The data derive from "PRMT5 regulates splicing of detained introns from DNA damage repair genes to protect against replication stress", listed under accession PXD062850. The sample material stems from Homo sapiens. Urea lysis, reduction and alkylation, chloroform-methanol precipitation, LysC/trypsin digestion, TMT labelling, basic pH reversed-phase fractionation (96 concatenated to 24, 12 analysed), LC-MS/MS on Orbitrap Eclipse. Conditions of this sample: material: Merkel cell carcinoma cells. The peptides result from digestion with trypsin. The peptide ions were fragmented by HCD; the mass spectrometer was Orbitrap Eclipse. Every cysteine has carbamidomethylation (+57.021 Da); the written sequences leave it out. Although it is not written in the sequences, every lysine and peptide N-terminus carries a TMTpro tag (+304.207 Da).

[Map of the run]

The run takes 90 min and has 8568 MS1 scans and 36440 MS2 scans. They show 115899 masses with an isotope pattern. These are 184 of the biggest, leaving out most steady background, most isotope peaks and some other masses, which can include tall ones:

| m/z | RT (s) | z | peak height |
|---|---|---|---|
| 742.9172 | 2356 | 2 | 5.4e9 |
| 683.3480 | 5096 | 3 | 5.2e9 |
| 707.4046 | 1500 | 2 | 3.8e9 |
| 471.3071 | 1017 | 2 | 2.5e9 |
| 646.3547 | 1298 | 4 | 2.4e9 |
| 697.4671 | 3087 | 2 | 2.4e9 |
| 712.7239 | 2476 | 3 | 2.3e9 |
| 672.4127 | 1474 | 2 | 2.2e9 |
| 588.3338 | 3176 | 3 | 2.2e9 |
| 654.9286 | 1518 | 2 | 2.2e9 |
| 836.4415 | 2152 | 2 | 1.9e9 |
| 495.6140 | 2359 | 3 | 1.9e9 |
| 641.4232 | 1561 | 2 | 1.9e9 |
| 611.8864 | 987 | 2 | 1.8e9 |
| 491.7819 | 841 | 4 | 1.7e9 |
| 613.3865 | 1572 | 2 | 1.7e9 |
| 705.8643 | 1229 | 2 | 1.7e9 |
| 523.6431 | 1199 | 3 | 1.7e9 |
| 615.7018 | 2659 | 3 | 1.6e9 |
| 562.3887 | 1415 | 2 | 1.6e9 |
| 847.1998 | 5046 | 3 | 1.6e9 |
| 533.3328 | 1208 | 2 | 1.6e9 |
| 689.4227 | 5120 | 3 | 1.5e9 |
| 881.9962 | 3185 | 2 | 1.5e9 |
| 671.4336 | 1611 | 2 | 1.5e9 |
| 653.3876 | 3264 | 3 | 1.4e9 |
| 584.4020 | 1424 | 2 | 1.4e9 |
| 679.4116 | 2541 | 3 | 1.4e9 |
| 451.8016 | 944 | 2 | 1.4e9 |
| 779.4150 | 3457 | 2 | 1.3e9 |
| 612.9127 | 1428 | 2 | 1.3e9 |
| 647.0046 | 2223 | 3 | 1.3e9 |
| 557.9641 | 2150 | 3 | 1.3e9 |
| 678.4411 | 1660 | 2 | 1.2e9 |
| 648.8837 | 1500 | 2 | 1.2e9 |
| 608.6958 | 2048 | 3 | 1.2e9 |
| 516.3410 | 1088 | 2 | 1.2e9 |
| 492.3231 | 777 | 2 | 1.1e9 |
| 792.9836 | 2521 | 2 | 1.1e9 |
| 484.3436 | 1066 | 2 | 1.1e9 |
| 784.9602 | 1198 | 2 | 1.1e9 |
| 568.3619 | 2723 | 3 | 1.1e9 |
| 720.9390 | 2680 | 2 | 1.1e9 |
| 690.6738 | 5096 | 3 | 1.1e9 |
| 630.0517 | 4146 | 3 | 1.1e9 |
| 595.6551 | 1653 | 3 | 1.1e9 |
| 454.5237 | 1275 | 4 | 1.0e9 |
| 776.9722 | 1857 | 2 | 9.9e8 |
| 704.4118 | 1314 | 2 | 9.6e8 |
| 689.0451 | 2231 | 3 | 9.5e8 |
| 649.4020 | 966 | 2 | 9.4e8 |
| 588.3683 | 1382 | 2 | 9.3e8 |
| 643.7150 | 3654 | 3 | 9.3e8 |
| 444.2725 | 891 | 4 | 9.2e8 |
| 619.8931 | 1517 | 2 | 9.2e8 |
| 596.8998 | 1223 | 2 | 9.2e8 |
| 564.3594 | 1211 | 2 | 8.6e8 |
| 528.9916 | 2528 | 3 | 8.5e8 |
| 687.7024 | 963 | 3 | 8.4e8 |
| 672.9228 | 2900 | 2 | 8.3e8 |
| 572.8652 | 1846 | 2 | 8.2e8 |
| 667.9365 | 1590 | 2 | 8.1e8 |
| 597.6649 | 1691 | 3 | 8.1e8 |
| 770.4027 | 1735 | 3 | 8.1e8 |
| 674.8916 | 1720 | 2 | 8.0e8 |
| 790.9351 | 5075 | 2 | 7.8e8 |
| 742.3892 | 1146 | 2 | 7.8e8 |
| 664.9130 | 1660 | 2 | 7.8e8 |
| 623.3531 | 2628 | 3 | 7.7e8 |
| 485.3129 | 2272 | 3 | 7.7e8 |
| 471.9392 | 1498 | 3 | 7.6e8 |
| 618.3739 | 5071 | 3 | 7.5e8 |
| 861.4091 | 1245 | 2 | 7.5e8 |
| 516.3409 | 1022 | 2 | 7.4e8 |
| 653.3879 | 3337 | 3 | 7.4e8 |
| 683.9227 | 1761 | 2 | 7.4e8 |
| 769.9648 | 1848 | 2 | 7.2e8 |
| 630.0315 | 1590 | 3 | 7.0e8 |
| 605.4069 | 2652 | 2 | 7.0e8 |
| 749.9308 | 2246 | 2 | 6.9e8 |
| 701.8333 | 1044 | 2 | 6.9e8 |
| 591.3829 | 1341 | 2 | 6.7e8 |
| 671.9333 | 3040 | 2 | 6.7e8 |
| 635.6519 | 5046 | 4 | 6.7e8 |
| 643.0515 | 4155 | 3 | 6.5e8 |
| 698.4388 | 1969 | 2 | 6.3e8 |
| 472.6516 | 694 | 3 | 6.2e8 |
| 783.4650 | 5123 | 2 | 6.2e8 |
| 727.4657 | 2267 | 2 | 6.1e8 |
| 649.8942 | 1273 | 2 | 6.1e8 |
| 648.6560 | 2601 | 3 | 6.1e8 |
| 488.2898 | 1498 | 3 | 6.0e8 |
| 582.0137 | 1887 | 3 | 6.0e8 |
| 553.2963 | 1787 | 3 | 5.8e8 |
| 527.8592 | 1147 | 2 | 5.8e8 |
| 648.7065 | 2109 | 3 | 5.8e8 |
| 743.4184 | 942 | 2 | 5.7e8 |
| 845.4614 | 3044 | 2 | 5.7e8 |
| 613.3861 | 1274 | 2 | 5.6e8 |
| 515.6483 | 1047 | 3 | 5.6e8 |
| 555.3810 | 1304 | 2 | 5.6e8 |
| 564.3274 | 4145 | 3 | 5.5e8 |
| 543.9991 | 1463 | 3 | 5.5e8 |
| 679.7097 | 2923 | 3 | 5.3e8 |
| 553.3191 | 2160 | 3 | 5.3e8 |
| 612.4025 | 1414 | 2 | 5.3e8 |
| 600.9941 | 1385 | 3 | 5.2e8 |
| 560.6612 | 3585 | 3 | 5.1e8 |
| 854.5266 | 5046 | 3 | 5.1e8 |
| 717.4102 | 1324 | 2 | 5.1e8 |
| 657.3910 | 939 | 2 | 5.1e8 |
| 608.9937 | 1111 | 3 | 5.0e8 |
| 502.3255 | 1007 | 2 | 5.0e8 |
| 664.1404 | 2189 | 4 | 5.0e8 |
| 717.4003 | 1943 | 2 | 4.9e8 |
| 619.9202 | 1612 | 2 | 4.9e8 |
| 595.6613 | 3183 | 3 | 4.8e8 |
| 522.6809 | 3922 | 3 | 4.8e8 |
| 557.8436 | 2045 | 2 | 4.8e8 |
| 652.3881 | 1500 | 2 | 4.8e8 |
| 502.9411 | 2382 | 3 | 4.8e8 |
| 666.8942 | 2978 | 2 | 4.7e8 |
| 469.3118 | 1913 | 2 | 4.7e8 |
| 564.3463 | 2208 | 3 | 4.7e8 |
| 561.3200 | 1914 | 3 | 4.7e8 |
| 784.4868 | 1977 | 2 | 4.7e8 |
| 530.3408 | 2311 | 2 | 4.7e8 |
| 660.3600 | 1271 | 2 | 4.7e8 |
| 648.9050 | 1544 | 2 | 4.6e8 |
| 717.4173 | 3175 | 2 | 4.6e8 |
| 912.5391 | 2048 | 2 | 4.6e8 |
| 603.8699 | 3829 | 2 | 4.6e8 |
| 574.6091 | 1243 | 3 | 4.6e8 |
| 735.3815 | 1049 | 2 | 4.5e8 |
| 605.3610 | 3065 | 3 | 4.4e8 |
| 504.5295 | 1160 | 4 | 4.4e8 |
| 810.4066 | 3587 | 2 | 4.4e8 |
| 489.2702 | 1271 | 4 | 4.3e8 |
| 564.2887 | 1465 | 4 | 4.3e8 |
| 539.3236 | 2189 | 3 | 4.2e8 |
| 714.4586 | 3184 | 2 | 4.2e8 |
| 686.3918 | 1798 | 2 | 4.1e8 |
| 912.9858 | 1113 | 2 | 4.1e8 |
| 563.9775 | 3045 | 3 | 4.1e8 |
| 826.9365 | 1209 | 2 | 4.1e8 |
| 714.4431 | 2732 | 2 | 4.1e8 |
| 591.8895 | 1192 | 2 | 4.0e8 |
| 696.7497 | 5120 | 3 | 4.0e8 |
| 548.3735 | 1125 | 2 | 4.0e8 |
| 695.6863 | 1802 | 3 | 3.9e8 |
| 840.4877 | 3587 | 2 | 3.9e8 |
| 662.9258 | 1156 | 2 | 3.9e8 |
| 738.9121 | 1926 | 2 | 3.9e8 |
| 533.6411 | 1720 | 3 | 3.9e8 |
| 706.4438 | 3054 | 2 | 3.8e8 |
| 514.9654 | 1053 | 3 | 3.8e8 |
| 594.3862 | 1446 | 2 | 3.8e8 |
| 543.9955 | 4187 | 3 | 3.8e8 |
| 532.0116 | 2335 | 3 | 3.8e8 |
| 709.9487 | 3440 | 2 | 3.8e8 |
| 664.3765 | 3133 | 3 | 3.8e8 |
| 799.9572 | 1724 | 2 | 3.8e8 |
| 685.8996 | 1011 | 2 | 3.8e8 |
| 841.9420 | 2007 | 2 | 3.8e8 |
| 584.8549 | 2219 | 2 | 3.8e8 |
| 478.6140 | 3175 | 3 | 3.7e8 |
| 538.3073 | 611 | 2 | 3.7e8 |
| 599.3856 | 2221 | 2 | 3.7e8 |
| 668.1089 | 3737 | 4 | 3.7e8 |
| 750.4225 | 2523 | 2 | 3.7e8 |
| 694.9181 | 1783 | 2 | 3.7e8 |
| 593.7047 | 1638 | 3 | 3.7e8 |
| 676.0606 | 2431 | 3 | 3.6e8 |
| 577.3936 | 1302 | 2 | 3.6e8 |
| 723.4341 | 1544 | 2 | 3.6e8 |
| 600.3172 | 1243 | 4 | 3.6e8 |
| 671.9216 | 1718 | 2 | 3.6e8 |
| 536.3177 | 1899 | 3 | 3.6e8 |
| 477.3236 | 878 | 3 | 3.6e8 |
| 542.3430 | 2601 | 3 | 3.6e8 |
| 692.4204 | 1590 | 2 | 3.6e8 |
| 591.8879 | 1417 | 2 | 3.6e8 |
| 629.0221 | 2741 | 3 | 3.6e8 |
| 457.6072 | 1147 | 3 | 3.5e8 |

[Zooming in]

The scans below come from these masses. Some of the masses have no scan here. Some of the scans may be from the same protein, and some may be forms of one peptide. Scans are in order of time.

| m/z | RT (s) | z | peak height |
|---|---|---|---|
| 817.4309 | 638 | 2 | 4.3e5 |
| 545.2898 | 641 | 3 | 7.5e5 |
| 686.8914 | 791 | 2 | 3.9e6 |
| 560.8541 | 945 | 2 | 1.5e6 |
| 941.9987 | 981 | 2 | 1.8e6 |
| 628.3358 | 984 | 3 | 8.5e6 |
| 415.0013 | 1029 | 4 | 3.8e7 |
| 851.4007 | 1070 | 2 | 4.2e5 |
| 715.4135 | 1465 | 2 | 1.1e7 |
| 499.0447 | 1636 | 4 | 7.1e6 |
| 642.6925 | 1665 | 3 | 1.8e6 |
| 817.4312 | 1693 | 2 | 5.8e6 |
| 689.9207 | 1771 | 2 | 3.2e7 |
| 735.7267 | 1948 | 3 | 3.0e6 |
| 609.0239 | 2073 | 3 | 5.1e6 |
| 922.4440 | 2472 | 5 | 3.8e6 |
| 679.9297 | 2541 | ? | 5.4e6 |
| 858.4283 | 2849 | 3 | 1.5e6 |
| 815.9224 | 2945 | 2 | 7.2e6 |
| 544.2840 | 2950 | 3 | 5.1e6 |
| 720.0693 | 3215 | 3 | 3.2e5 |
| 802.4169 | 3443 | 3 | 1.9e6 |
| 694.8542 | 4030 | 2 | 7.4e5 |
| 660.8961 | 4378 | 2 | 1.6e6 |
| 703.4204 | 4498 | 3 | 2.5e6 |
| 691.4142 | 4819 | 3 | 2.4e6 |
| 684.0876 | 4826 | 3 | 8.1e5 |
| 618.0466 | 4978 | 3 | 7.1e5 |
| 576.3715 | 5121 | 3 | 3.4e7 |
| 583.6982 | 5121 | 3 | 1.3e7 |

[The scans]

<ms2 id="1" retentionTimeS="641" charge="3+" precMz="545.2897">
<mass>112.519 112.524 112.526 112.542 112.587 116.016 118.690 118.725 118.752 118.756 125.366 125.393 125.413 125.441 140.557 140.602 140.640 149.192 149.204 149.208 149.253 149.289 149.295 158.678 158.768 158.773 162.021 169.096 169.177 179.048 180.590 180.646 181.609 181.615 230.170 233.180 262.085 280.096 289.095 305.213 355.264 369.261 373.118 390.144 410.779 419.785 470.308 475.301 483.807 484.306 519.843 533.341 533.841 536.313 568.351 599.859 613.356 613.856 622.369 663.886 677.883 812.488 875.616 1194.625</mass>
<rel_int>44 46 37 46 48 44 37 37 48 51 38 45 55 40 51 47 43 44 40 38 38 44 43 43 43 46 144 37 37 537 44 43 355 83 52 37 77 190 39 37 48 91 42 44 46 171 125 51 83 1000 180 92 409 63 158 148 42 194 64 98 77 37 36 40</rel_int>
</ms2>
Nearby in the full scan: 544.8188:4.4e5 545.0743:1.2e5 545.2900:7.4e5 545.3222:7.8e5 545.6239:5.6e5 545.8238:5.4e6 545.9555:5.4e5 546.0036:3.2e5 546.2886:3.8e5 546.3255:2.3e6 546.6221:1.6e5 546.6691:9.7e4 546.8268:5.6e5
Fragment annotation:
484.306 b3²⁺
179.048 y1
533.841 b4²⁺
613.856 b5²⁺
280.096 y2
419.785 b2²⁺
369.261 b1²⁺
262.085 y2-H2O
677.883 b6²⁺
475.301 b3-H2O²⁺
410.779 b2-H2O²⁺
390.144 y3-H2O
289.095 CQ internal
305.213 intact tag
Best hit: KTEVCQTC (0.99)
Protein: Pre-mRNA-splicing factor RBM22 (RBM22, Q9NW64)

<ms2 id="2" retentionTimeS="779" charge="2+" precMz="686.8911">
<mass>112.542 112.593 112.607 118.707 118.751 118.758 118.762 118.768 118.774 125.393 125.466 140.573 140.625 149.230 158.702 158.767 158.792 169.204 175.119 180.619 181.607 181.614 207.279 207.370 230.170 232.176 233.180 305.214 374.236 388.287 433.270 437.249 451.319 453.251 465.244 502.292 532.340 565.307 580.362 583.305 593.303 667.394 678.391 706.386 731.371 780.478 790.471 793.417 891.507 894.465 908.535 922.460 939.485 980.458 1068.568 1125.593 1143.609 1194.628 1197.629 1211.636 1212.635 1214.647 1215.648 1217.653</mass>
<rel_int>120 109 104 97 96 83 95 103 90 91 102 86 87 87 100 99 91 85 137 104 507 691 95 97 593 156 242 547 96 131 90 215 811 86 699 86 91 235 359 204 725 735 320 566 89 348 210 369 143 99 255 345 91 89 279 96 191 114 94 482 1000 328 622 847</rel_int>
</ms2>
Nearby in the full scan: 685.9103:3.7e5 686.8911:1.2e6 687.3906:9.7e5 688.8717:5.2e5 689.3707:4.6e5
Fragment annotation: none made
Best hit: not identified

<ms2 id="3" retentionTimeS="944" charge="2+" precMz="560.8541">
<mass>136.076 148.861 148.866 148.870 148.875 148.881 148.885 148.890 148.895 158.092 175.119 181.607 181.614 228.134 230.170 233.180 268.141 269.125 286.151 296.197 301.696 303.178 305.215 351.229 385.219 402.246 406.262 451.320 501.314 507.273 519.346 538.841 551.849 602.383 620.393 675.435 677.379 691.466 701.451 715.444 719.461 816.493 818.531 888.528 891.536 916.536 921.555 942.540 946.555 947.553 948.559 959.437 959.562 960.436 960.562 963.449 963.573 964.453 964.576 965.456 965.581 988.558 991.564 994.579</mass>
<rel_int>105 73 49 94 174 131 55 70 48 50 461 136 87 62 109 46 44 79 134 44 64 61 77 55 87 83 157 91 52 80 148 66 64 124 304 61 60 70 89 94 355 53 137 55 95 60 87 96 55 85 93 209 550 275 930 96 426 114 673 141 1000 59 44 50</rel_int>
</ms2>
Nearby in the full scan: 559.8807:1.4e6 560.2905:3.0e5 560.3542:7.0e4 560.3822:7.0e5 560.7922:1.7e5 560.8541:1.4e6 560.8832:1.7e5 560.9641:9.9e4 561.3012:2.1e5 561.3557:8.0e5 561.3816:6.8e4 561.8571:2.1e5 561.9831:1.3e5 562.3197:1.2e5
Fragment annotation:
175.119 y1
719.461 b4
620.393 b3
406.262 b1
519.346 b2
818.531 b5
286.151 y2-NH3
602.383 b3-H2O
715.444 y6
701.451 b4-H2O
385.219 y3-NH3
402.246 y3
305.215 intact tag
691.466 a4
551.849 precursor-H2O²⁺
303.178 y2
501.314 y4
158.092 y1-NH3
Best hit: TITVVQR (0.99)
Protein: Pre-mRNA-splicing factor RBM22 (RBM22, Q9NW64)

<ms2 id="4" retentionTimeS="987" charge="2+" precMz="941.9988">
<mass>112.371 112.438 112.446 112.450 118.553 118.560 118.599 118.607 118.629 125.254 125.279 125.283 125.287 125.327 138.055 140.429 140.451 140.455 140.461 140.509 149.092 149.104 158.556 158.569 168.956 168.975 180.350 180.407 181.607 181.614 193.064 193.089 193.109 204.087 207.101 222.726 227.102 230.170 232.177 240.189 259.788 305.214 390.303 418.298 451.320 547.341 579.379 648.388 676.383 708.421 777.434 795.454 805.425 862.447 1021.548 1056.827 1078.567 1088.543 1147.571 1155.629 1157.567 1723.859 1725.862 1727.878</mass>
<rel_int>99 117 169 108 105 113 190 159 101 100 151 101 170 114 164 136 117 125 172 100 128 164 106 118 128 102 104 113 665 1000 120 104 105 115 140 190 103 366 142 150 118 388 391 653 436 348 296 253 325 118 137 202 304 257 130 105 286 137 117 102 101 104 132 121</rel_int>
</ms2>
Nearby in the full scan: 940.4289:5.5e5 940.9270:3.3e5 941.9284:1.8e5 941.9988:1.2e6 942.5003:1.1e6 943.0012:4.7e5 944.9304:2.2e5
Fragment annotation:
418.298 b1
451.320 y1
390.303 a1
305.214 intact tag
547.341 b2
676.383 b3
805.425 b4
579.379 y2
1078.567 y7
862.447 b5
648.388 a3
795.454 y4
777.434 a4
1088.543 b7
1021.548 y6
708.421 y3
1157.567 b8-H2O
Best hit: LEEEGPESEQK (0.99)
Protein: Homeobox protein EMX1 (EMX1, Q04741)

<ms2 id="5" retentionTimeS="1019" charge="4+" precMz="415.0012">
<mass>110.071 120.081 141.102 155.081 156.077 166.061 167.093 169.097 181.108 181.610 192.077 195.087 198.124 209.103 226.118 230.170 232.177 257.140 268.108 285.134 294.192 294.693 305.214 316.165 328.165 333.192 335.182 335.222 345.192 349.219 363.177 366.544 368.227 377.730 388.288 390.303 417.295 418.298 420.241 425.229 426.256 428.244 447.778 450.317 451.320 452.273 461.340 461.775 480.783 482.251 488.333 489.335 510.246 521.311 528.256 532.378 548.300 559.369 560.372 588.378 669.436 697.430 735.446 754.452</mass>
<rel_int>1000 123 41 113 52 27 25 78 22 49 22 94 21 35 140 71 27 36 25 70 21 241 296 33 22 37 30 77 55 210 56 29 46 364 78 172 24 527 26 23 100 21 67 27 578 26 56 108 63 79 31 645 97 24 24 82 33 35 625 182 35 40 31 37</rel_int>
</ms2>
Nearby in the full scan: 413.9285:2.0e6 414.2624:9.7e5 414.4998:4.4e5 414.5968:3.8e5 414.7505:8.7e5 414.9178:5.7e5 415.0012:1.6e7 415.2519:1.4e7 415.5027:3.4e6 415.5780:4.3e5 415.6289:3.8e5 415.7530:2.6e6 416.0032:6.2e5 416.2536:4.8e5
Fragment annotation:
110.071 imm H
489.335 b2
560.372 b3
451.320 y1
418.298 b1
377.730 b5²⁺
305.214 intact tag
294.693 y2²⁺
349.219 b4²⁺
588.378 y2
390.303 a1
226.118 GPA internal
120.081 imm F
155.081 GP internal
461.775 b7²⁺
426.256 b6²⁺
195.087 HG internal
532.378 a3
169.097 PA internal
285.134 FH internal
480.783 y6²⁺
363.177 AHGP internal
461.340 a2
368.227 y3²⁺
141.102 PA-CO internal
697.430 b4
754.452 b5
257.140 FH-CO internal
669.436 a4
209.103 AH internal
316.165 PAF internal
735.446 y3
366.544 y7³⁺
452.273 y5²⁺
167.093 HG-CO internal
181.108 AH-CO internal
Best hit: LAAHGPAFHK (0.99)
Protein: Bis(5'-adenosyl)-triphosphatase ENPP4 (ENPP4, Q9Y6X5)

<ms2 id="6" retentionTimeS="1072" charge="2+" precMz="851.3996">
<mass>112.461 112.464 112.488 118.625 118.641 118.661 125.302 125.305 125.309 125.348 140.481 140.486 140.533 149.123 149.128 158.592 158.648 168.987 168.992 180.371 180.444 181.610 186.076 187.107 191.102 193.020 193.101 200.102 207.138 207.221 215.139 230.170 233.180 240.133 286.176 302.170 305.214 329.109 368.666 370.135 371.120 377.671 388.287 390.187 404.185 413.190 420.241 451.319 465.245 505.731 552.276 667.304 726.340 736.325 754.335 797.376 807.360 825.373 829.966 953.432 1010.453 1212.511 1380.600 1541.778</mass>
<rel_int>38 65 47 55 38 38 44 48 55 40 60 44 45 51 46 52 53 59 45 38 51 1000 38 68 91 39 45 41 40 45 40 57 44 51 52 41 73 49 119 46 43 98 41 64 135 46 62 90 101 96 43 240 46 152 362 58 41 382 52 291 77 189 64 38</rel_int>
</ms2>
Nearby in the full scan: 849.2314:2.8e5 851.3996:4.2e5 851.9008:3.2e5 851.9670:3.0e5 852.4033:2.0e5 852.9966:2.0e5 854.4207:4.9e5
Fragment annotation:
825.373 b5
754.335 b4
953.432 b6
667.304 b3
1212.511 b9
736.325 b4-H2O
465.245 b1
191.102 y2
1010.453 b7
305.214 intact tag
1380.600 b11-H2O
797.376 a5
286.176 y3-H2O
726.340 a4
552.276 b2
302.170 SLT internal
807.360 b5-H2O
Best hit: CSDSAQGSDVSLTA (0.99)
Protein: HLA class I histocompatibility antigen, B alpha chain (HLA-B, P01889)

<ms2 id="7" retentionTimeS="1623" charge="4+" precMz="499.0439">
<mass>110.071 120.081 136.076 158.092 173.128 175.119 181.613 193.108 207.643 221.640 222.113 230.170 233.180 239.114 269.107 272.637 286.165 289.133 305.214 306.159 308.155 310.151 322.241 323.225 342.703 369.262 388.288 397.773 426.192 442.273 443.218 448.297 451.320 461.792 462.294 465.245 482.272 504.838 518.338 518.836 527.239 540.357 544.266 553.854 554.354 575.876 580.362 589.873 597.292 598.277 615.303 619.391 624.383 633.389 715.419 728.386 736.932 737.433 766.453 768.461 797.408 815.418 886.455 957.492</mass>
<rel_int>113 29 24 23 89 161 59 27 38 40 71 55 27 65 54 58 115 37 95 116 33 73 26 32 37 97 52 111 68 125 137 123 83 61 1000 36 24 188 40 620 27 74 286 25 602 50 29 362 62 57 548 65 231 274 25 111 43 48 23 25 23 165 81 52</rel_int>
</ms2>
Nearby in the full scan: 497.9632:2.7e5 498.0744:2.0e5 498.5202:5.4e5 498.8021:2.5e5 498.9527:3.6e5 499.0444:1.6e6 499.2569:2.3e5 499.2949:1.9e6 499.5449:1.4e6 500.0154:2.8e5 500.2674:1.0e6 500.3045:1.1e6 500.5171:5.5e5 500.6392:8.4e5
Fragment annotation:
462.294 b3²⁺
518.836 b4²⁺
554.354 b5²⁺
615.303 y5
589.873 b6²⁺
544.266 y4
633.389 b7²⁺
624.383 b7-H2O²⁺
815.418 y7
175.119 y1
443.218 y3
306.159 y2
110.071 imm H
397.773 b2²⁺
728.386 y6
369.262 b1²⁺
305.214 intact tag
886.455 y8
310.151 ATH internal
222.113 y3²⁺
426.192 y3-NH3
239.114 TH internal
597.292 y5-H2O
272.637 y4²⁺
598.277 y5-NH3
269.107 HM internal
957.492 y9
289.133 y2-NH3
308.155 y5²⁺
527.239 y4-NH3
158.092 y1-NH3
797.408 y7-H2O
Best hit: KGEIAASIATHMR (0.99)
Protein: Protein SCO1 homolog, mitochondrial (SCO1, O75880)

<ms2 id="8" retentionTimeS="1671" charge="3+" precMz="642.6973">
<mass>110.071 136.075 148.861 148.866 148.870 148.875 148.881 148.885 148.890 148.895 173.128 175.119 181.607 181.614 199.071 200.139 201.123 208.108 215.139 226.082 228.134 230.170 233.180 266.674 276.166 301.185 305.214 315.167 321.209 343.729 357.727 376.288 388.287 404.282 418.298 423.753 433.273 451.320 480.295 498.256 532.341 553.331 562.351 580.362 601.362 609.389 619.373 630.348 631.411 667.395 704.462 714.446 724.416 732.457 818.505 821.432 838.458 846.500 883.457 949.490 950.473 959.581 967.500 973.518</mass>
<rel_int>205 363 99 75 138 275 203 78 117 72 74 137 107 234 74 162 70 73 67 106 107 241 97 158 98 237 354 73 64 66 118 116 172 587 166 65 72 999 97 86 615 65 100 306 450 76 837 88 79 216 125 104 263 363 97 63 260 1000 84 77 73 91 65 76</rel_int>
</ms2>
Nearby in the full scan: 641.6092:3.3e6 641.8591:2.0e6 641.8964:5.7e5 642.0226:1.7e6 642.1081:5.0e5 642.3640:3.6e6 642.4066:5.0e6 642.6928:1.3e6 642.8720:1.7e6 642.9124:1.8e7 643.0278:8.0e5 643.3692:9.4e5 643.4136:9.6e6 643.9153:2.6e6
Fragment annotation:
846.500 b5
451.320 y1
619.373 b3
532.341 b2
404.282 b1
601.362 b3-H2O
732.457 b4
305.214 intact tag
580.362 y2
724.416 y4
838.458 y5
667.395 y3
200.139 LN-CO internal
704.462 a4
376.288 a1
228.134 LN internal
714.446 b4-H2O
562.351 y2-H2O
818.505 a5
959.581 b6
949.490 y6-H2O
173.128 SL-CO internal
315.167 SLN internal
950.473 y6-NH3
201.123 SL internal
967.500 y6
821.432 y5-NH3
Best hit: VQSLNIENGSEK (0.99)
Protein: Thyroid receptor-interacting protein 11 (TRIP11, Q15643)

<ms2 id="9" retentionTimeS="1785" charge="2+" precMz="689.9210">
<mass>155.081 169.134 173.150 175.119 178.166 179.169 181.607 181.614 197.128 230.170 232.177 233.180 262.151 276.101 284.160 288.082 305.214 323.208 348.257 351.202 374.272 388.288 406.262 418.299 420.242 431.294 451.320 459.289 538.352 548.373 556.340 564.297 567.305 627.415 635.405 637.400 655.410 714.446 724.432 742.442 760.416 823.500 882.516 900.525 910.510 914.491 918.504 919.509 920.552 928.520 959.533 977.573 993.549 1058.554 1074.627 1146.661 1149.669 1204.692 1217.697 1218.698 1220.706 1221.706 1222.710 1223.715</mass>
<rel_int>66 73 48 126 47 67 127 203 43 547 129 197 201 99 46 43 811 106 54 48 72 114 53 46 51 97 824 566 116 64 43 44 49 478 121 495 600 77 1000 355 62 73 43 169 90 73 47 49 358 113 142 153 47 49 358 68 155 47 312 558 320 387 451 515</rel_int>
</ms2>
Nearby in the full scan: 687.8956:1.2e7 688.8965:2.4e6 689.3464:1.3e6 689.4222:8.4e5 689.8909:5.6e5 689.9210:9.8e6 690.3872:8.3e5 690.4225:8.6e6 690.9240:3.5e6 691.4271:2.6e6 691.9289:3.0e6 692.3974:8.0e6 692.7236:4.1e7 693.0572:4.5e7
Fragment annotation:
724.432 y3
451.320 y1
305.214 intact tag
655.410 b4
459.289 b2
637.400 y2
627.415 a4
920.552 y5
742.442 b5
900.525 a6
977.573 y6
928.520 b6
431.294 a2
910.510 b6-H2O
714.446 a5
823.500 y4
374.272 a1
284.160 PVS internal
556.340 b3
Best hit: PGPVSWK (0.99)
Protein: Protein SCO1 homolog, mitochondrial (SCO1, O75880)

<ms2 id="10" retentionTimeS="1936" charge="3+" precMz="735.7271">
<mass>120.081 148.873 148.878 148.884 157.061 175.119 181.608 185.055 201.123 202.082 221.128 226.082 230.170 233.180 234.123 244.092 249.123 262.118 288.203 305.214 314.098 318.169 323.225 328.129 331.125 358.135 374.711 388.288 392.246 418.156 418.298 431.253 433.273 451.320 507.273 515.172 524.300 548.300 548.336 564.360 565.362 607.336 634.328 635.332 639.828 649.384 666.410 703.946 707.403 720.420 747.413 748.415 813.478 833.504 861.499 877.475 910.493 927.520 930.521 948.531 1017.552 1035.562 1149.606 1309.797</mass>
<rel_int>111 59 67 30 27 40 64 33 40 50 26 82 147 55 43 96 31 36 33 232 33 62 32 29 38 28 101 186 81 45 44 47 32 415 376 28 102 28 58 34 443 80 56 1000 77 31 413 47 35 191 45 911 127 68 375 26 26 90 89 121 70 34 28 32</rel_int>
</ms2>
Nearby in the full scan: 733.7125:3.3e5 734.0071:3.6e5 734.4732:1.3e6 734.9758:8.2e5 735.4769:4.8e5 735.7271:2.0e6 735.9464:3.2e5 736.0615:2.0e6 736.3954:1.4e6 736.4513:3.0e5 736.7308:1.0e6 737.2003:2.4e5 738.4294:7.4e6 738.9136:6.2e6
Fragment annotation:
635.332 b3
748.415 b4
565.362 y2
451.320 y1
666.410 y3
507.273 b2
861.499 b5
305.214 intact tag
720.420 a4
813.478 y4
948.531 b6
120.081 imm F
244.092 DQ internal
927.520 y5
930.521 b6-H2O
392.246 b1
607.336 a3
1017.552 b7-H2O
833.504 a5
548.336 y2-NH3
202.082 SN internal
418.156 SSNE internal
234.123 NF-CO internal
201.123 LS internal
331.125 SNE internal
262.118 NF internal
1035.562 b7
649.384 y3-NH3
249.123 FT internal
1149.606 b8
358.135 NEN internal
910.493 y5-NH3
221.128 FT-CO internal
Best hit: SDQLLSSNENFTNK (0.99)
Protein: Thyroid receptor-interacting protein 11 (TRIP11, Q15643)

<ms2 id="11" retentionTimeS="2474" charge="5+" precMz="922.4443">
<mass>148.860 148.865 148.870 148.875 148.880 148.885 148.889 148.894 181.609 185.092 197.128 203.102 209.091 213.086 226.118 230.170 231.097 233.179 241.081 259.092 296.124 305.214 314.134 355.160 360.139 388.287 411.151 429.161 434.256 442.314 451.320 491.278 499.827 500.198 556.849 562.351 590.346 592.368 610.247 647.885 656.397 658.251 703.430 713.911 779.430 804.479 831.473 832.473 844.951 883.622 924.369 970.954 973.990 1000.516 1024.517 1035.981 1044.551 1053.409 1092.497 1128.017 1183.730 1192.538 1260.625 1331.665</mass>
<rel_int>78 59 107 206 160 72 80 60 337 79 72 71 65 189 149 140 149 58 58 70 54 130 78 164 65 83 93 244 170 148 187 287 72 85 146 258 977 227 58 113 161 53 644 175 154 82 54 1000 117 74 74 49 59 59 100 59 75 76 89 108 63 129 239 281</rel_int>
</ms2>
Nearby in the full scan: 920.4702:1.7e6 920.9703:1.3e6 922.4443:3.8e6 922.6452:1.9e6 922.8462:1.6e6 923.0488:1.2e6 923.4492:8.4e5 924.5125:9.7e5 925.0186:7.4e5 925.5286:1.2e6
Fragment annotation:
832.473 b5
590.346 b3
703.430 b4
491.278 b2
1331.665 b10
562.351 a3
429.161 PDTD internal
1260.625 b9
592.368 y5²⁺
213.086 PD internal
451.320 y1
713.911 y7²⁺
434.256 b1
355.160 PQE internal
656.397 y6²⁺
779.430 y8²⁺
226.118 PQ internal
231.097 TE internal
442.314 y2²⁺
556.849 y4²⁺
305.214 intact tag
844.951 y9²⁺
647.885 y6-NH3²⁺
1024.517 y12²⁺
500.198 PDTDA internal
804.479 a5
185.092 PD-CO internal
314.134 PDT internal
1044.551 b7
883.622 y2
499.827 y3²⁺
203.102 TE-CO internal
259.092 EE internal
360.139 TEE internal
1183.730 y5
973.990 y11²⁺
241.081 EE-H2O internal
296.124 PDT-H2O internal
Best hit: EGVIEPDTDAPQEM[+15.9949]GDENAEITEEMMDQANDKK (0.98)
Protein: Hsc70-interacting protein (ST13, P50502)

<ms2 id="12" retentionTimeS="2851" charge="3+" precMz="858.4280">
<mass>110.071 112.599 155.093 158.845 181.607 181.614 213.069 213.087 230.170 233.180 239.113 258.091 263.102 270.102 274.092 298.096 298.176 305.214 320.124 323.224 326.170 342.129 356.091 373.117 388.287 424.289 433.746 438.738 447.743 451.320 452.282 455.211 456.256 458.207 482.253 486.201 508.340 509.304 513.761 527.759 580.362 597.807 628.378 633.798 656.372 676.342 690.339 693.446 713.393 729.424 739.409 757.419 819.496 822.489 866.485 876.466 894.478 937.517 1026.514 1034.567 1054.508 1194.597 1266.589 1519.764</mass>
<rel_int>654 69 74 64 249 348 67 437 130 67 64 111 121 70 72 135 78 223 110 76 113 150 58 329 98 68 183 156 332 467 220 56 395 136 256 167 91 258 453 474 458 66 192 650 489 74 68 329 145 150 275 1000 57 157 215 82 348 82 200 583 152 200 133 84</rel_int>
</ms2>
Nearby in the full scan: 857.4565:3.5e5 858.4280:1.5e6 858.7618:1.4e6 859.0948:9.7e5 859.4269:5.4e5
Fragment annotation:
757.419 b4
110.071 imm H
633.798 b8²⁺
656.372 b3
527.759 b6²⁺
451.320 y1
580.362 y2
213.087 PD internal
894.478 b5
447.743 b5²⁺
373.117 CPD internal
693.446 y3
739.409 b4-H2O
509.304 b2
305.214 intact tag
452.282 b1
866.485 a5
1026.514 a6
628.378 a3
486.201 VCPE internal
822.489 y4
438.738 b5-H2O²⁺
1054.508 b6
729.424 a4
298.096 HC internal
1266.589 b8
258.091 CP internal
1519.764 y10
876.466 b5-H2O
270.102 HC-CO internal
424.289 a1
239.113 TH internal
Best hit: FGFTHCPDVCPEELEK (0.99)
Protein: Protein SCO1 homolog, mitochondrial (SCO1, O75880)

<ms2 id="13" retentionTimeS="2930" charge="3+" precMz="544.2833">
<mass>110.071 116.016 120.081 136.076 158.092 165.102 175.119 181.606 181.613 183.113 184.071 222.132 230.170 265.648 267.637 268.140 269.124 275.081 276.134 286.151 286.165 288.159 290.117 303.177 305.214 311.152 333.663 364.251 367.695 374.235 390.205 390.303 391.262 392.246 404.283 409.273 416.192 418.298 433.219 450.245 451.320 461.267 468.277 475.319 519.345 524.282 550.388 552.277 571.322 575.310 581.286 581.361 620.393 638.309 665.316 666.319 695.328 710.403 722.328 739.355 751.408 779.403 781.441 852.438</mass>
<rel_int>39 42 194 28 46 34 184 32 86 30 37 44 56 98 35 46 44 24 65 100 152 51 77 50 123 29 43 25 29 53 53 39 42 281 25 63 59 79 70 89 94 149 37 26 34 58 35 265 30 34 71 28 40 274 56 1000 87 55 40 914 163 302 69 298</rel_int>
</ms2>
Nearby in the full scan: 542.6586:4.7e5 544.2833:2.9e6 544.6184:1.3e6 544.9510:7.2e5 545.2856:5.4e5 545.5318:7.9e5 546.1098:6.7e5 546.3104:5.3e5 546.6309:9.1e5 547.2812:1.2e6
Fragment annotation:
666.319 b3
739.355 y6
779.403 b4
852.438 y7
392.246 b1
638.309 y5
552.277 b2
120.081 imm F
175.119 y1
751.408 a4
305.214 intact tag
286.151 y2-NH3
450.245 y3
290.117 TGM internal
581.286 y4
433.219 y3-NH3
276.134 FQ internal
524.282 a2
303.177 y2
158.092 y1-NH3
722.328 y6-NH3
364.251 a1
275.081 CN internal
Best hit: SCNLITGMFQR (0.99)
Protein: Elongation factor 1-gamma (EEF1G, P26641)

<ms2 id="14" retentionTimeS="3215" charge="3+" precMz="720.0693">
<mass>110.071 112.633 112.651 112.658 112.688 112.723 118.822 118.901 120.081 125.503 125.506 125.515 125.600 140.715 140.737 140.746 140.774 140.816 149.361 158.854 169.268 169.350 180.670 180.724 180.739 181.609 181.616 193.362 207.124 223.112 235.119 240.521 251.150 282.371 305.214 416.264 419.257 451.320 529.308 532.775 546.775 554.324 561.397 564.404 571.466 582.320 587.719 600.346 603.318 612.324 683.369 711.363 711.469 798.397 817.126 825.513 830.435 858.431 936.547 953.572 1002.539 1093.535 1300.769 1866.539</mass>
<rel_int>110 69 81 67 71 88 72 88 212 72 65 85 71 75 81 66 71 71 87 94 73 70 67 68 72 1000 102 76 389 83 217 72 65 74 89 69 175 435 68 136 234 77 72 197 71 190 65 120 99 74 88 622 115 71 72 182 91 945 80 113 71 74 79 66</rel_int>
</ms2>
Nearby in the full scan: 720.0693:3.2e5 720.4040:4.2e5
Fragment annotation:
858.431 b4
711.363 b3
451.320 y1
207.124 PH-CO internal
546.775 b6²⁺
235.119 PH internal
120.081 imm F
564.404 y2
582.320 b2
825.513 y4
419.257 b1
711.469 y3
953.572 y5
110.071 imm H
603.318 b7²⁺
830.435 a4
305.214 intact tag
683.369 a3
936.547 y5-NH3
1300.769 y8
554.324 a2
251.150 HL internal
Best hit: NYEFPHLQNFIK (0.99)
Protein: Bis(5'-adenosyl)-triphosphatase ENPP4 (ENPP4, Q9Y6X5)

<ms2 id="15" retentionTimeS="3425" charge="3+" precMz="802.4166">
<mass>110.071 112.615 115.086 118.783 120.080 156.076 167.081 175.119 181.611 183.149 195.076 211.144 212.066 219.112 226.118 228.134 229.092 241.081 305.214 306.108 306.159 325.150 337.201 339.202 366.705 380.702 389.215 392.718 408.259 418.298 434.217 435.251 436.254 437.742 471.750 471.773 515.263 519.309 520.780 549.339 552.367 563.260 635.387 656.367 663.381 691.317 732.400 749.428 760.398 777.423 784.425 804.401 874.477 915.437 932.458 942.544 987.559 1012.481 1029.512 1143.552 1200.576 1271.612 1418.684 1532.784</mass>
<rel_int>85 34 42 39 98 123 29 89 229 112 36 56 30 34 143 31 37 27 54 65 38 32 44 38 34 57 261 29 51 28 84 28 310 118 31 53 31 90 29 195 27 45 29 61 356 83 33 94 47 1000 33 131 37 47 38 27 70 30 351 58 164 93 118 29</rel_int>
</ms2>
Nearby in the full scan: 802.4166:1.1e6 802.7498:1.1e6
Fragment annotation:
777.423 b4
663.381 b3
1029.512 y8
436.254 b1
389.215 LFAG internal
549.339 b2
1200.576 y10
226.118 PQ internal
804.401 y6
1418.684 y12
183.149 PL-CO internal
120.080 imm F
749.428 a4
1271.612 y11
175.119 y1
434.217 y3
691.317 y5
987.559 b6
1143.552 y9
211.144 PL internal
305.214 intact tag
408.259 a1
915.437 y7-NH3
760.398 b4-NH3
563.260 y4
932.458 y7
339.202 PQL internal
306.159 y2
229.092 NN internal
874.477 b5
219.112 FA internal
515.263 y8²⁺
228.134 LN internal
1012.481 y8-NH3
635.387 a3
Best hit: MLNNPLFAGNPQLQEQMR (0.99)
Protein: Ubiquilin-1 (UBQLN1, Q9UMX0)

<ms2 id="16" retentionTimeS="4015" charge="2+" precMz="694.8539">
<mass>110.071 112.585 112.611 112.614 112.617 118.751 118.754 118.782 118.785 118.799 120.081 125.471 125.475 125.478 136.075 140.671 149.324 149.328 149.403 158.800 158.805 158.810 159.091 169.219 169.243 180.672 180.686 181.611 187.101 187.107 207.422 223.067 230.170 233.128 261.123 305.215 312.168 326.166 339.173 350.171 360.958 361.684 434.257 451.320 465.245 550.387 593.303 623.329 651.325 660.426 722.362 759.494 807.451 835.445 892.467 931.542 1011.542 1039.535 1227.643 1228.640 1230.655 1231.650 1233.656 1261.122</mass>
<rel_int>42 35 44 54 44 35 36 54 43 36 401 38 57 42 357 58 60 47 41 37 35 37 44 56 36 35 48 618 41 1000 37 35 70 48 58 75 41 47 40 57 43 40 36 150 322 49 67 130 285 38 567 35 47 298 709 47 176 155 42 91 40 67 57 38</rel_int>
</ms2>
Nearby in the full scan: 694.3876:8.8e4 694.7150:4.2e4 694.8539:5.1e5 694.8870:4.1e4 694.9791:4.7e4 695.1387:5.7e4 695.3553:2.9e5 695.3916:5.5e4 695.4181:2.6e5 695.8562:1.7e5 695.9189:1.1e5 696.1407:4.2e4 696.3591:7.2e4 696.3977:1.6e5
Fragment annotation:
187.107 y2
892.467 b5
722.362 b3
120.081 imm F
136.075 imm Y
465.245 b1
835.445 b4
651.325 b2
1011.542 a6
1039.535 b6
623.329 a2
305.215 intact tag
261.123 YP internal
350.171 y3
233.128 YP-CO internal
807.451 a4
159.091 imm W
Best hit: CWALGFYPA (0.99)
Protein: HLA class I histocompatibility antigen, B alpha chain (HLA-B, P01889) (or a close relative)

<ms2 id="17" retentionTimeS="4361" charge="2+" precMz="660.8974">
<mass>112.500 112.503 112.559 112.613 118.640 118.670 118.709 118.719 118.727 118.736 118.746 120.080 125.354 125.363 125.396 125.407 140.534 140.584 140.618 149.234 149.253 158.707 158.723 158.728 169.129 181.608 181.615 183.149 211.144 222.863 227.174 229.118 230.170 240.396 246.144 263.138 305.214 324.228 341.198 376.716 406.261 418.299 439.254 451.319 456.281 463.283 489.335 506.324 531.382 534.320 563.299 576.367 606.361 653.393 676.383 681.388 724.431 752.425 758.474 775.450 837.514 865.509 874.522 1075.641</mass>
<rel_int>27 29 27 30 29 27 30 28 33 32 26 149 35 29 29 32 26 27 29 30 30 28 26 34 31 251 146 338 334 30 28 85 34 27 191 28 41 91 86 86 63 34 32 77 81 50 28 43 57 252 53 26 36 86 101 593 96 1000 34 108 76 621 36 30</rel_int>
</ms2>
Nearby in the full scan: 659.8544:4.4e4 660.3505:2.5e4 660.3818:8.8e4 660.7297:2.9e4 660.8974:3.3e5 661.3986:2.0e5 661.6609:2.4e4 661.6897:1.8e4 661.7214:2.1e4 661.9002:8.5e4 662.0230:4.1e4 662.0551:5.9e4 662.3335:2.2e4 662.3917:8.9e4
Fragment annotation:
752.425 b5
865.509 b6
681.388 b4
183.149 LP-CO internal
211.144 LP internal
534.320 b3
246.144 y2
120.080 imm F
724.431 a5
324.228 LPI internal
653.393 a4
229.118 y2-NH3
456.281 y4
837.514 a6
406.261 b1
463.283 b2
506.324 a3
305.214 intact tag
439.254 y4-NH3
1075.641 b8
227.174 IL internal
Best hit: TGAFALPILN (0.99)
Protein: Probable ATP-dependent RNA helicase DDX47 (DDX47, Q9H0S4)

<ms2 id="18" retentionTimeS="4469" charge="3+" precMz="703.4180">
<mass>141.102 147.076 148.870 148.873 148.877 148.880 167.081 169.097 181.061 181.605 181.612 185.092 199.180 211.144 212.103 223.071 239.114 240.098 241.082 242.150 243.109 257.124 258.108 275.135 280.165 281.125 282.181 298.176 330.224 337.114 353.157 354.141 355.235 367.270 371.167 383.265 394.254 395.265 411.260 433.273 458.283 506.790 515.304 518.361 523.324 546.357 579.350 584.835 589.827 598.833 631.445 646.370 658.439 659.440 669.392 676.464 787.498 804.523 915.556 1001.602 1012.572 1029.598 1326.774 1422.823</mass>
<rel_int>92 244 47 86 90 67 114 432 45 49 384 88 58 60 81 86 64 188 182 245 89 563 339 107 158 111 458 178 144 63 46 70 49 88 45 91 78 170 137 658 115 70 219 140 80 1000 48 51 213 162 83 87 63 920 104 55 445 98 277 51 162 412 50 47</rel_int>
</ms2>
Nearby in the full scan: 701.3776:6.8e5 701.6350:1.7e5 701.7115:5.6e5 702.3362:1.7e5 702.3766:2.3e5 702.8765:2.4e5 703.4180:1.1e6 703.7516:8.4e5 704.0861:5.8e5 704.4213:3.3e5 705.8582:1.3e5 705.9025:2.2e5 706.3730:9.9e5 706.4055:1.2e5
Fragment annotation:
546.357 b2
659.440 b3
433.273 b1
257.124 y2-H2O
282.181 LPA internal
787.498 b4
169.097 PA internal
1029.598 b6
258.108 y2-NH3
915.556 b5
242.150 IQ internal
147.076 y1
298.176 PSL internal
395.265 LLPA internal
1012.572 b6-NH3
280.165 PSL-H2O internal
518.361 a2
411.260 PSLL internal
167.081 PS-H2O internal
275.135 y2
669.392 y6
141.102 PA-CO internal
243.109 QN internal
185.092 PS internal
631.445 a3
212.103 NP internal
523.324 PALLQ internal
211.144 LP internal
1001.602 a6
1326.774 b9
355.235 IIQ internal
579.350 PSLLPA internal
1422.823 b10-NH3
371.167 QQN internal
Best hit: QIIQQNPSLLPALLQQ (0.99)
Protein: UV excision repair protein RAD23 homolog B (RAD23B, P54727)

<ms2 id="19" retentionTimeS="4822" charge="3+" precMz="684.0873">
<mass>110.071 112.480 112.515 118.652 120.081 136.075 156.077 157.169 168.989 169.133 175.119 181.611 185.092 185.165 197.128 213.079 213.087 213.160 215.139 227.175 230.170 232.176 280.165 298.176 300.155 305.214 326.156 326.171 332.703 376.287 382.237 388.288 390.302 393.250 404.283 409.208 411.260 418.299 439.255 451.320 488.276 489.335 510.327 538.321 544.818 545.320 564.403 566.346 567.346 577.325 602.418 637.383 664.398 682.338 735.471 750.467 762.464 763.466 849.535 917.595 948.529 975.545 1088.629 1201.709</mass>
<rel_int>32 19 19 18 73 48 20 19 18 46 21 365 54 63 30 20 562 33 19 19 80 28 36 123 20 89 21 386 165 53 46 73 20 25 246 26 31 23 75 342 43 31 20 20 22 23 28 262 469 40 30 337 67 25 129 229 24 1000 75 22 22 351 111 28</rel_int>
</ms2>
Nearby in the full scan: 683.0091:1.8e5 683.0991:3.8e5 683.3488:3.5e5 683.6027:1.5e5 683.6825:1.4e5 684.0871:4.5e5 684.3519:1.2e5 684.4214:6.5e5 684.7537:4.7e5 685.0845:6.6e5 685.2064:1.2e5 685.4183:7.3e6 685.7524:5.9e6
Fragment annotation:
763.466 b4
213.087 PD internal
567.346 b2
326.171 PDL internal
975.545 b6
451.320 y1
637.383 y3
566.346 y2
404.283 b1
750.467 y4
735.471 a4
1088.629 b7
305.214 intact tag
849.535 y5
439.255 PDLL internal
664.398 b3
185.165 LV-CO internal
185.092 PD-CO internal
376.287 a1
136.075 imm Y
169.133 PV-CO internal
213.160 LV internal
197.128 PV internal
1201.709 b8
409.208 PVPD internal
300.155 IAD internal
538.321 PDLLV internal
227.175 LL internal
Best hit: VYPVPDLLVIADK (0.99)
Protein: DNA polymerase epsilon subunit 2 (POLE2, P56282)

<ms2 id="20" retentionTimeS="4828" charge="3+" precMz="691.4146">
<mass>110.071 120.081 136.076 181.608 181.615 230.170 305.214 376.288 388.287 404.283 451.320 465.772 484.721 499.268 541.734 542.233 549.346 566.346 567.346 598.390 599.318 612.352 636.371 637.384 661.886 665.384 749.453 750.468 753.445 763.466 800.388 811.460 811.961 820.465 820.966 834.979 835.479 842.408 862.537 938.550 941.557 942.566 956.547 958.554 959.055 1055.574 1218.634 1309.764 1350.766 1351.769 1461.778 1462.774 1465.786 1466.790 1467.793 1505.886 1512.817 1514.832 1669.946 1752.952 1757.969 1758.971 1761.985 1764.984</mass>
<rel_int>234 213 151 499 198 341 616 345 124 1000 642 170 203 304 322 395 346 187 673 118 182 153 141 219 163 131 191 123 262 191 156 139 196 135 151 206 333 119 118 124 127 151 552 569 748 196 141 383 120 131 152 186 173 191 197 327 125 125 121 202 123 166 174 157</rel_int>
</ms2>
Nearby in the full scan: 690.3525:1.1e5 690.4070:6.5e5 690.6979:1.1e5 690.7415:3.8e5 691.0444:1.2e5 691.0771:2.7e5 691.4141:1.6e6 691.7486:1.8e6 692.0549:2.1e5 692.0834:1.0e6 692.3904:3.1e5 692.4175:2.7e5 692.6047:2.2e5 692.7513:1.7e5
Relative to scan 19, the neutral mass is about 21.98 Da heavier. Recurring here: scan 19's b1, b2, b4, y1, y2, y3 and y4.
Fragment annotation:
404.283 b1
567.346 b2
451.320 y1
305.214 intact tag
1309.764 y9
376.288 a1
835.479 y12²⁺ M+1
1505.886 y11
753.445 y11²⁺
637.384 y3
834.979 y12²⁺
763.466 b4
566.346 y2
136.076 imm Y
750.468 y4
Best hit: VYPVPDLLVIADK and a sodium ion in place of a proton (+21.982 Da), position not fixed by the fragments (0.90)
Protein: DNA polymerase epsilon subunit 2 (POLE2, P56282)

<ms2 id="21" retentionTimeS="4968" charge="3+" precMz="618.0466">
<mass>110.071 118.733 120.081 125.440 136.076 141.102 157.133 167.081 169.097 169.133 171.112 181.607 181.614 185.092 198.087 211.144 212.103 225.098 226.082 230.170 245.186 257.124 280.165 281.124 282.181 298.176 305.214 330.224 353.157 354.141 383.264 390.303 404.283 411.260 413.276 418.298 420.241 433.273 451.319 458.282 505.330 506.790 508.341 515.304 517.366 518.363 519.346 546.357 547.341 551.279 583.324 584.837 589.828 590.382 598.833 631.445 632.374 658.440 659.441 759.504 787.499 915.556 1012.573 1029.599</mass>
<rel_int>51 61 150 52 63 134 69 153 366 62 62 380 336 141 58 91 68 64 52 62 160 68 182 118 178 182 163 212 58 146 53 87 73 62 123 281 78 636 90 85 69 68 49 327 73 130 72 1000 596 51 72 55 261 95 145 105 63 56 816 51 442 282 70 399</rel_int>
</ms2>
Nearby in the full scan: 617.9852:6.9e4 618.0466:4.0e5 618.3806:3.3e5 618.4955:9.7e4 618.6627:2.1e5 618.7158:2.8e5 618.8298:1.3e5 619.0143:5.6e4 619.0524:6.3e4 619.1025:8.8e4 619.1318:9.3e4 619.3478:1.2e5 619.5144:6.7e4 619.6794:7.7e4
Against scan 18, the neutral mass is about 256.11 Da lighter. The peaks in common include scan 18's b1, b2, b3, b4, b5 and b6. Shifted by that mass: scan 18's y6 to 413.276 (y4 here).
Fragment annotation:
546.357 b2
659.441 b3
433.273 b1
787.499 b4
1029.599 b6
915.556 b5
298.176 PSL internal
280.165 PSL-H2O internal
282.181 LPA internal
305.214 intact tag
245.186 y2
518.363 a2
413.276 y4
631.445 a3
1012.573 b6-NH3
411.260 PSLL internal
759.504 a4
Best hit: QIIQQNPSLLPALL (0.99)
Protein: UV excision repair protein RAD23 homolog B (RAD23B, P54727)

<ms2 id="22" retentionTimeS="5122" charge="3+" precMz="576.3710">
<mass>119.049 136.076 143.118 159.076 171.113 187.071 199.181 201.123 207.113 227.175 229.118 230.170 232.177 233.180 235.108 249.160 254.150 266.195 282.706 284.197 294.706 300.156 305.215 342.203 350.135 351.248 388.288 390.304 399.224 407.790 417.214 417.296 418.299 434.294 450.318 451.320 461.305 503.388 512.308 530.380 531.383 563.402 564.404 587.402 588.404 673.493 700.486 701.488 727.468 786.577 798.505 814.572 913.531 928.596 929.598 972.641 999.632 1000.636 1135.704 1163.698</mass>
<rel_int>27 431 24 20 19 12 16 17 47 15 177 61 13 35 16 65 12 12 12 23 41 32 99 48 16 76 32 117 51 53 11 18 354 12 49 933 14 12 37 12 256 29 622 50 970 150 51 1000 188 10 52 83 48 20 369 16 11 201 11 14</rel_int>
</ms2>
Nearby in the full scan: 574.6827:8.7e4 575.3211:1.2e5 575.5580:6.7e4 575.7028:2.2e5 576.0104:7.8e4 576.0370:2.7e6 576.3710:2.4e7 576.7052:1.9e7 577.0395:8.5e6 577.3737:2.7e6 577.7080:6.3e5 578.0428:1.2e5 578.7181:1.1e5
Fragment annotation:
701.488 b4
588.404 b3
451.320 y1
564.404 y2
136.076 imm Y
929.598 b6
418.299 b1
531.383 b2
1000.636 b7
727.468 y3
229.118 LD internal
673.493 a4
390.304 a1
305.215 intact tag
814.572 b5
798.505 y4
399.224 GLLD internal
913.531 y5
342.203 LLD internal
207.113 AY-CO internal
300.156 LDA internal
143.118 LG-CO internal
284.197 LGL internal
159.076 DA-CO internal
171.113 LG internal
201.123 LD-CO internal
972.641 a7
235.108 AY internal
350.135 DAY internal
199.181 LL-CO internal
227.175 LL internal
1163.698 b8
434.294 y1-NH3
187.071 DA internal
503.388 a2
282.706 y2²⁺
1135.704 a8
786.577 a5
Best hit: ILGLLDAYLK (0.99)
Protein: Elongation factor 1-gamma (EEF1G, P26641)

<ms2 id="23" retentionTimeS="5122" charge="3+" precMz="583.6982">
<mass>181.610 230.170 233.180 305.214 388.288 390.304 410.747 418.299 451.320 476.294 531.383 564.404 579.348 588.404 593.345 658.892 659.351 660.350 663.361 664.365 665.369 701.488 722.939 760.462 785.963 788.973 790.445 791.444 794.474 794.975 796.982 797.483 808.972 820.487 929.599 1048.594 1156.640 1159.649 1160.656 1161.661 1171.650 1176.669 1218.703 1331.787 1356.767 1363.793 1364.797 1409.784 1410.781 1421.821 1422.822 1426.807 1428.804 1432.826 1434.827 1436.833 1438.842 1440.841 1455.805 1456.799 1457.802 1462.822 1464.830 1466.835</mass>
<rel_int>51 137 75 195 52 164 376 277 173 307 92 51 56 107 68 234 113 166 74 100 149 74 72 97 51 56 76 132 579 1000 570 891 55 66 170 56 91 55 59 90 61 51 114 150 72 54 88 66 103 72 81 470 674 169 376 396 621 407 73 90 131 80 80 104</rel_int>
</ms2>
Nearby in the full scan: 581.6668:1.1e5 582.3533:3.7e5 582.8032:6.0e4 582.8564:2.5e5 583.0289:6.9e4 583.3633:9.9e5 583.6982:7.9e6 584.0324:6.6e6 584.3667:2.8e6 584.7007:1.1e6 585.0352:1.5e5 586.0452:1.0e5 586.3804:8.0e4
Fragment annotation: none made
Best hit: no peptide assigned

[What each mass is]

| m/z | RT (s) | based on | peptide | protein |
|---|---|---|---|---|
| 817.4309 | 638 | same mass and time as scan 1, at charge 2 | KTEVCQTC | RBM22 |
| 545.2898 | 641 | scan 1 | KTEVCQTC | RBM22 |
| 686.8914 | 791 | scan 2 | unlabelled | - |
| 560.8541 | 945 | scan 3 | TITVVQR | RBM22 |
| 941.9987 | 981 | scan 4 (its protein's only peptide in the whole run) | LEEEGPESEQK | EMX1 (rests on one peptide) |
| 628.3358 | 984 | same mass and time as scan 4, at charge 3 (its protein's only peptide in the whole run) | LEEEGPESEQK | EMX1 (rests on one peptide) |
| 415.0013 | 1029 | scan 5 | LAAHGPAFHK | ENPP4 |
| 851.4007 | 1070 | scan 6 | CSDSAQGSDVSLTA | HLA-B |
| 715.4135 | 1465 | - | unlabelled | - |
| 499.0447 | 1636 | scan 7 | KGEIAASIATHMR | SCO1 |
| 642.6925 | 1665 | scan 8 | VQSLNIENGSEK | TRIP11 |
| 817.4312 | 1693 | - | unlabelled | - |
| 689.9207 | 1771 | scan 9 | PGPVSWK | SCO1 |
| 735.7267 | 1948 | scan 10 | SDQLLSSNENFTNK | TRIP11 |
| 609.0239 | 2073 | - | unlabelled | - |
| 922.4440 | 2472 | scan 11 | EGVIEPDTDAPQEM[+15.9949]GDENAEITEEMMDQANDKK | ST13 |
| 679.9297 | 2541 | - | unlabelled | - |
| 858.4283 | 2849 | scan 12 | FGFTHCPDVCPEELEK | SCO1 |
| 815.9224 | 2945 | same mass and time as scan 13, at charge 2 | SCNLITGMFQR | EEF1G |
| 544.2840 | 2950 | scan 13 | SCNLITGMFQR | EEF1G |
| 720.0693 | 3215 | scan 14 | NYEFPHLQNFIK | ENPP4 |
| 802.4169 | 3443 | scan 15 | MLNNPLFAGNPQLQEQMR | UBQLN1 |
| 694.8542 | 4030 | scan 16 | CWALGFYPA | HLA-B (or a close relative) |
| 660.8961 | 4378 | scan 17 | TGAFALPILN | DDX47 |
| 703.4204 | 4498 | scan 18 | QIIQQNPSLLPALLQQ | RAD23B |
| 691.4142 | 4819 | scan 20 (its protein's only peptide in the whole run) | VYPVPDLLVIADK, carrying a sodium ion in place of a proton (+21.982 Da) at an undetermined site | POLE2 (rests on one peptide) |
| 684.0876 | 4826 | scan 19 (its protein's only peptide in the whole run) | VYPVPDLLVIADK | POLE2 (rests on one peptide) |
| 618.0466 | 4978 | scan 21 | QIIQQNPSLLPALL | RAD23B |
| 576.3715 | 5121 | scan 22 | ILGLLDAYLK | EEF1G |
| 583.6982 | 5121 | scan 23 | unlabelled | - |

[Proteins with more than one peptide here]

- Scans 1 and 3: 2 peptides of Pre-mRNA-splicing factor RBM22 (RBM22, Q9NW64). These scans cover residues 67-74 and 260-266 of its 420 residues.
- Scans 5 and 14: 2 peptides of Bis(5'-adenosyl)-triphosphatase ENPP4 (ENPP4, Q9Y6X5). These scans cover residues 43-54 and 349-358 of its 453 residues.
- Scans 6 and 16: 2 peptides of HLA class I histocompatibility antigen, B alpha chain (HLA-B, P01889). These scans cover residues 227-235 and 349-362 of its 362 residues. 1 of the peptides could also come from a close relative.
- Scans 7, 9 and 12: 3 peptides of Protein SCO1 homolog, mitochondrial (SCO1, O75880). These scans cover residues 90-96, 164-179 and 283-295 of its 301 residues.
- Scans 8 and 10: 2 peptides of Thyroid receptor-interacting protein 11 (TRIP11, Q15643). These scans cover residues 999-1010 and 1420-1433 of its 1979 residues.
- Scans 13 and 22: 2 peptides of Elongation factor 1-gamma (EEF1G, P26641). These scans cover residues 138-147 and 338-348 of its 437 residues.
- Scans 18 and 21: 2 peptides of UV excision repair protein RAD23 homolog B (RAD23B, P54727). These scans cover residues 290-305 of its 409 residues.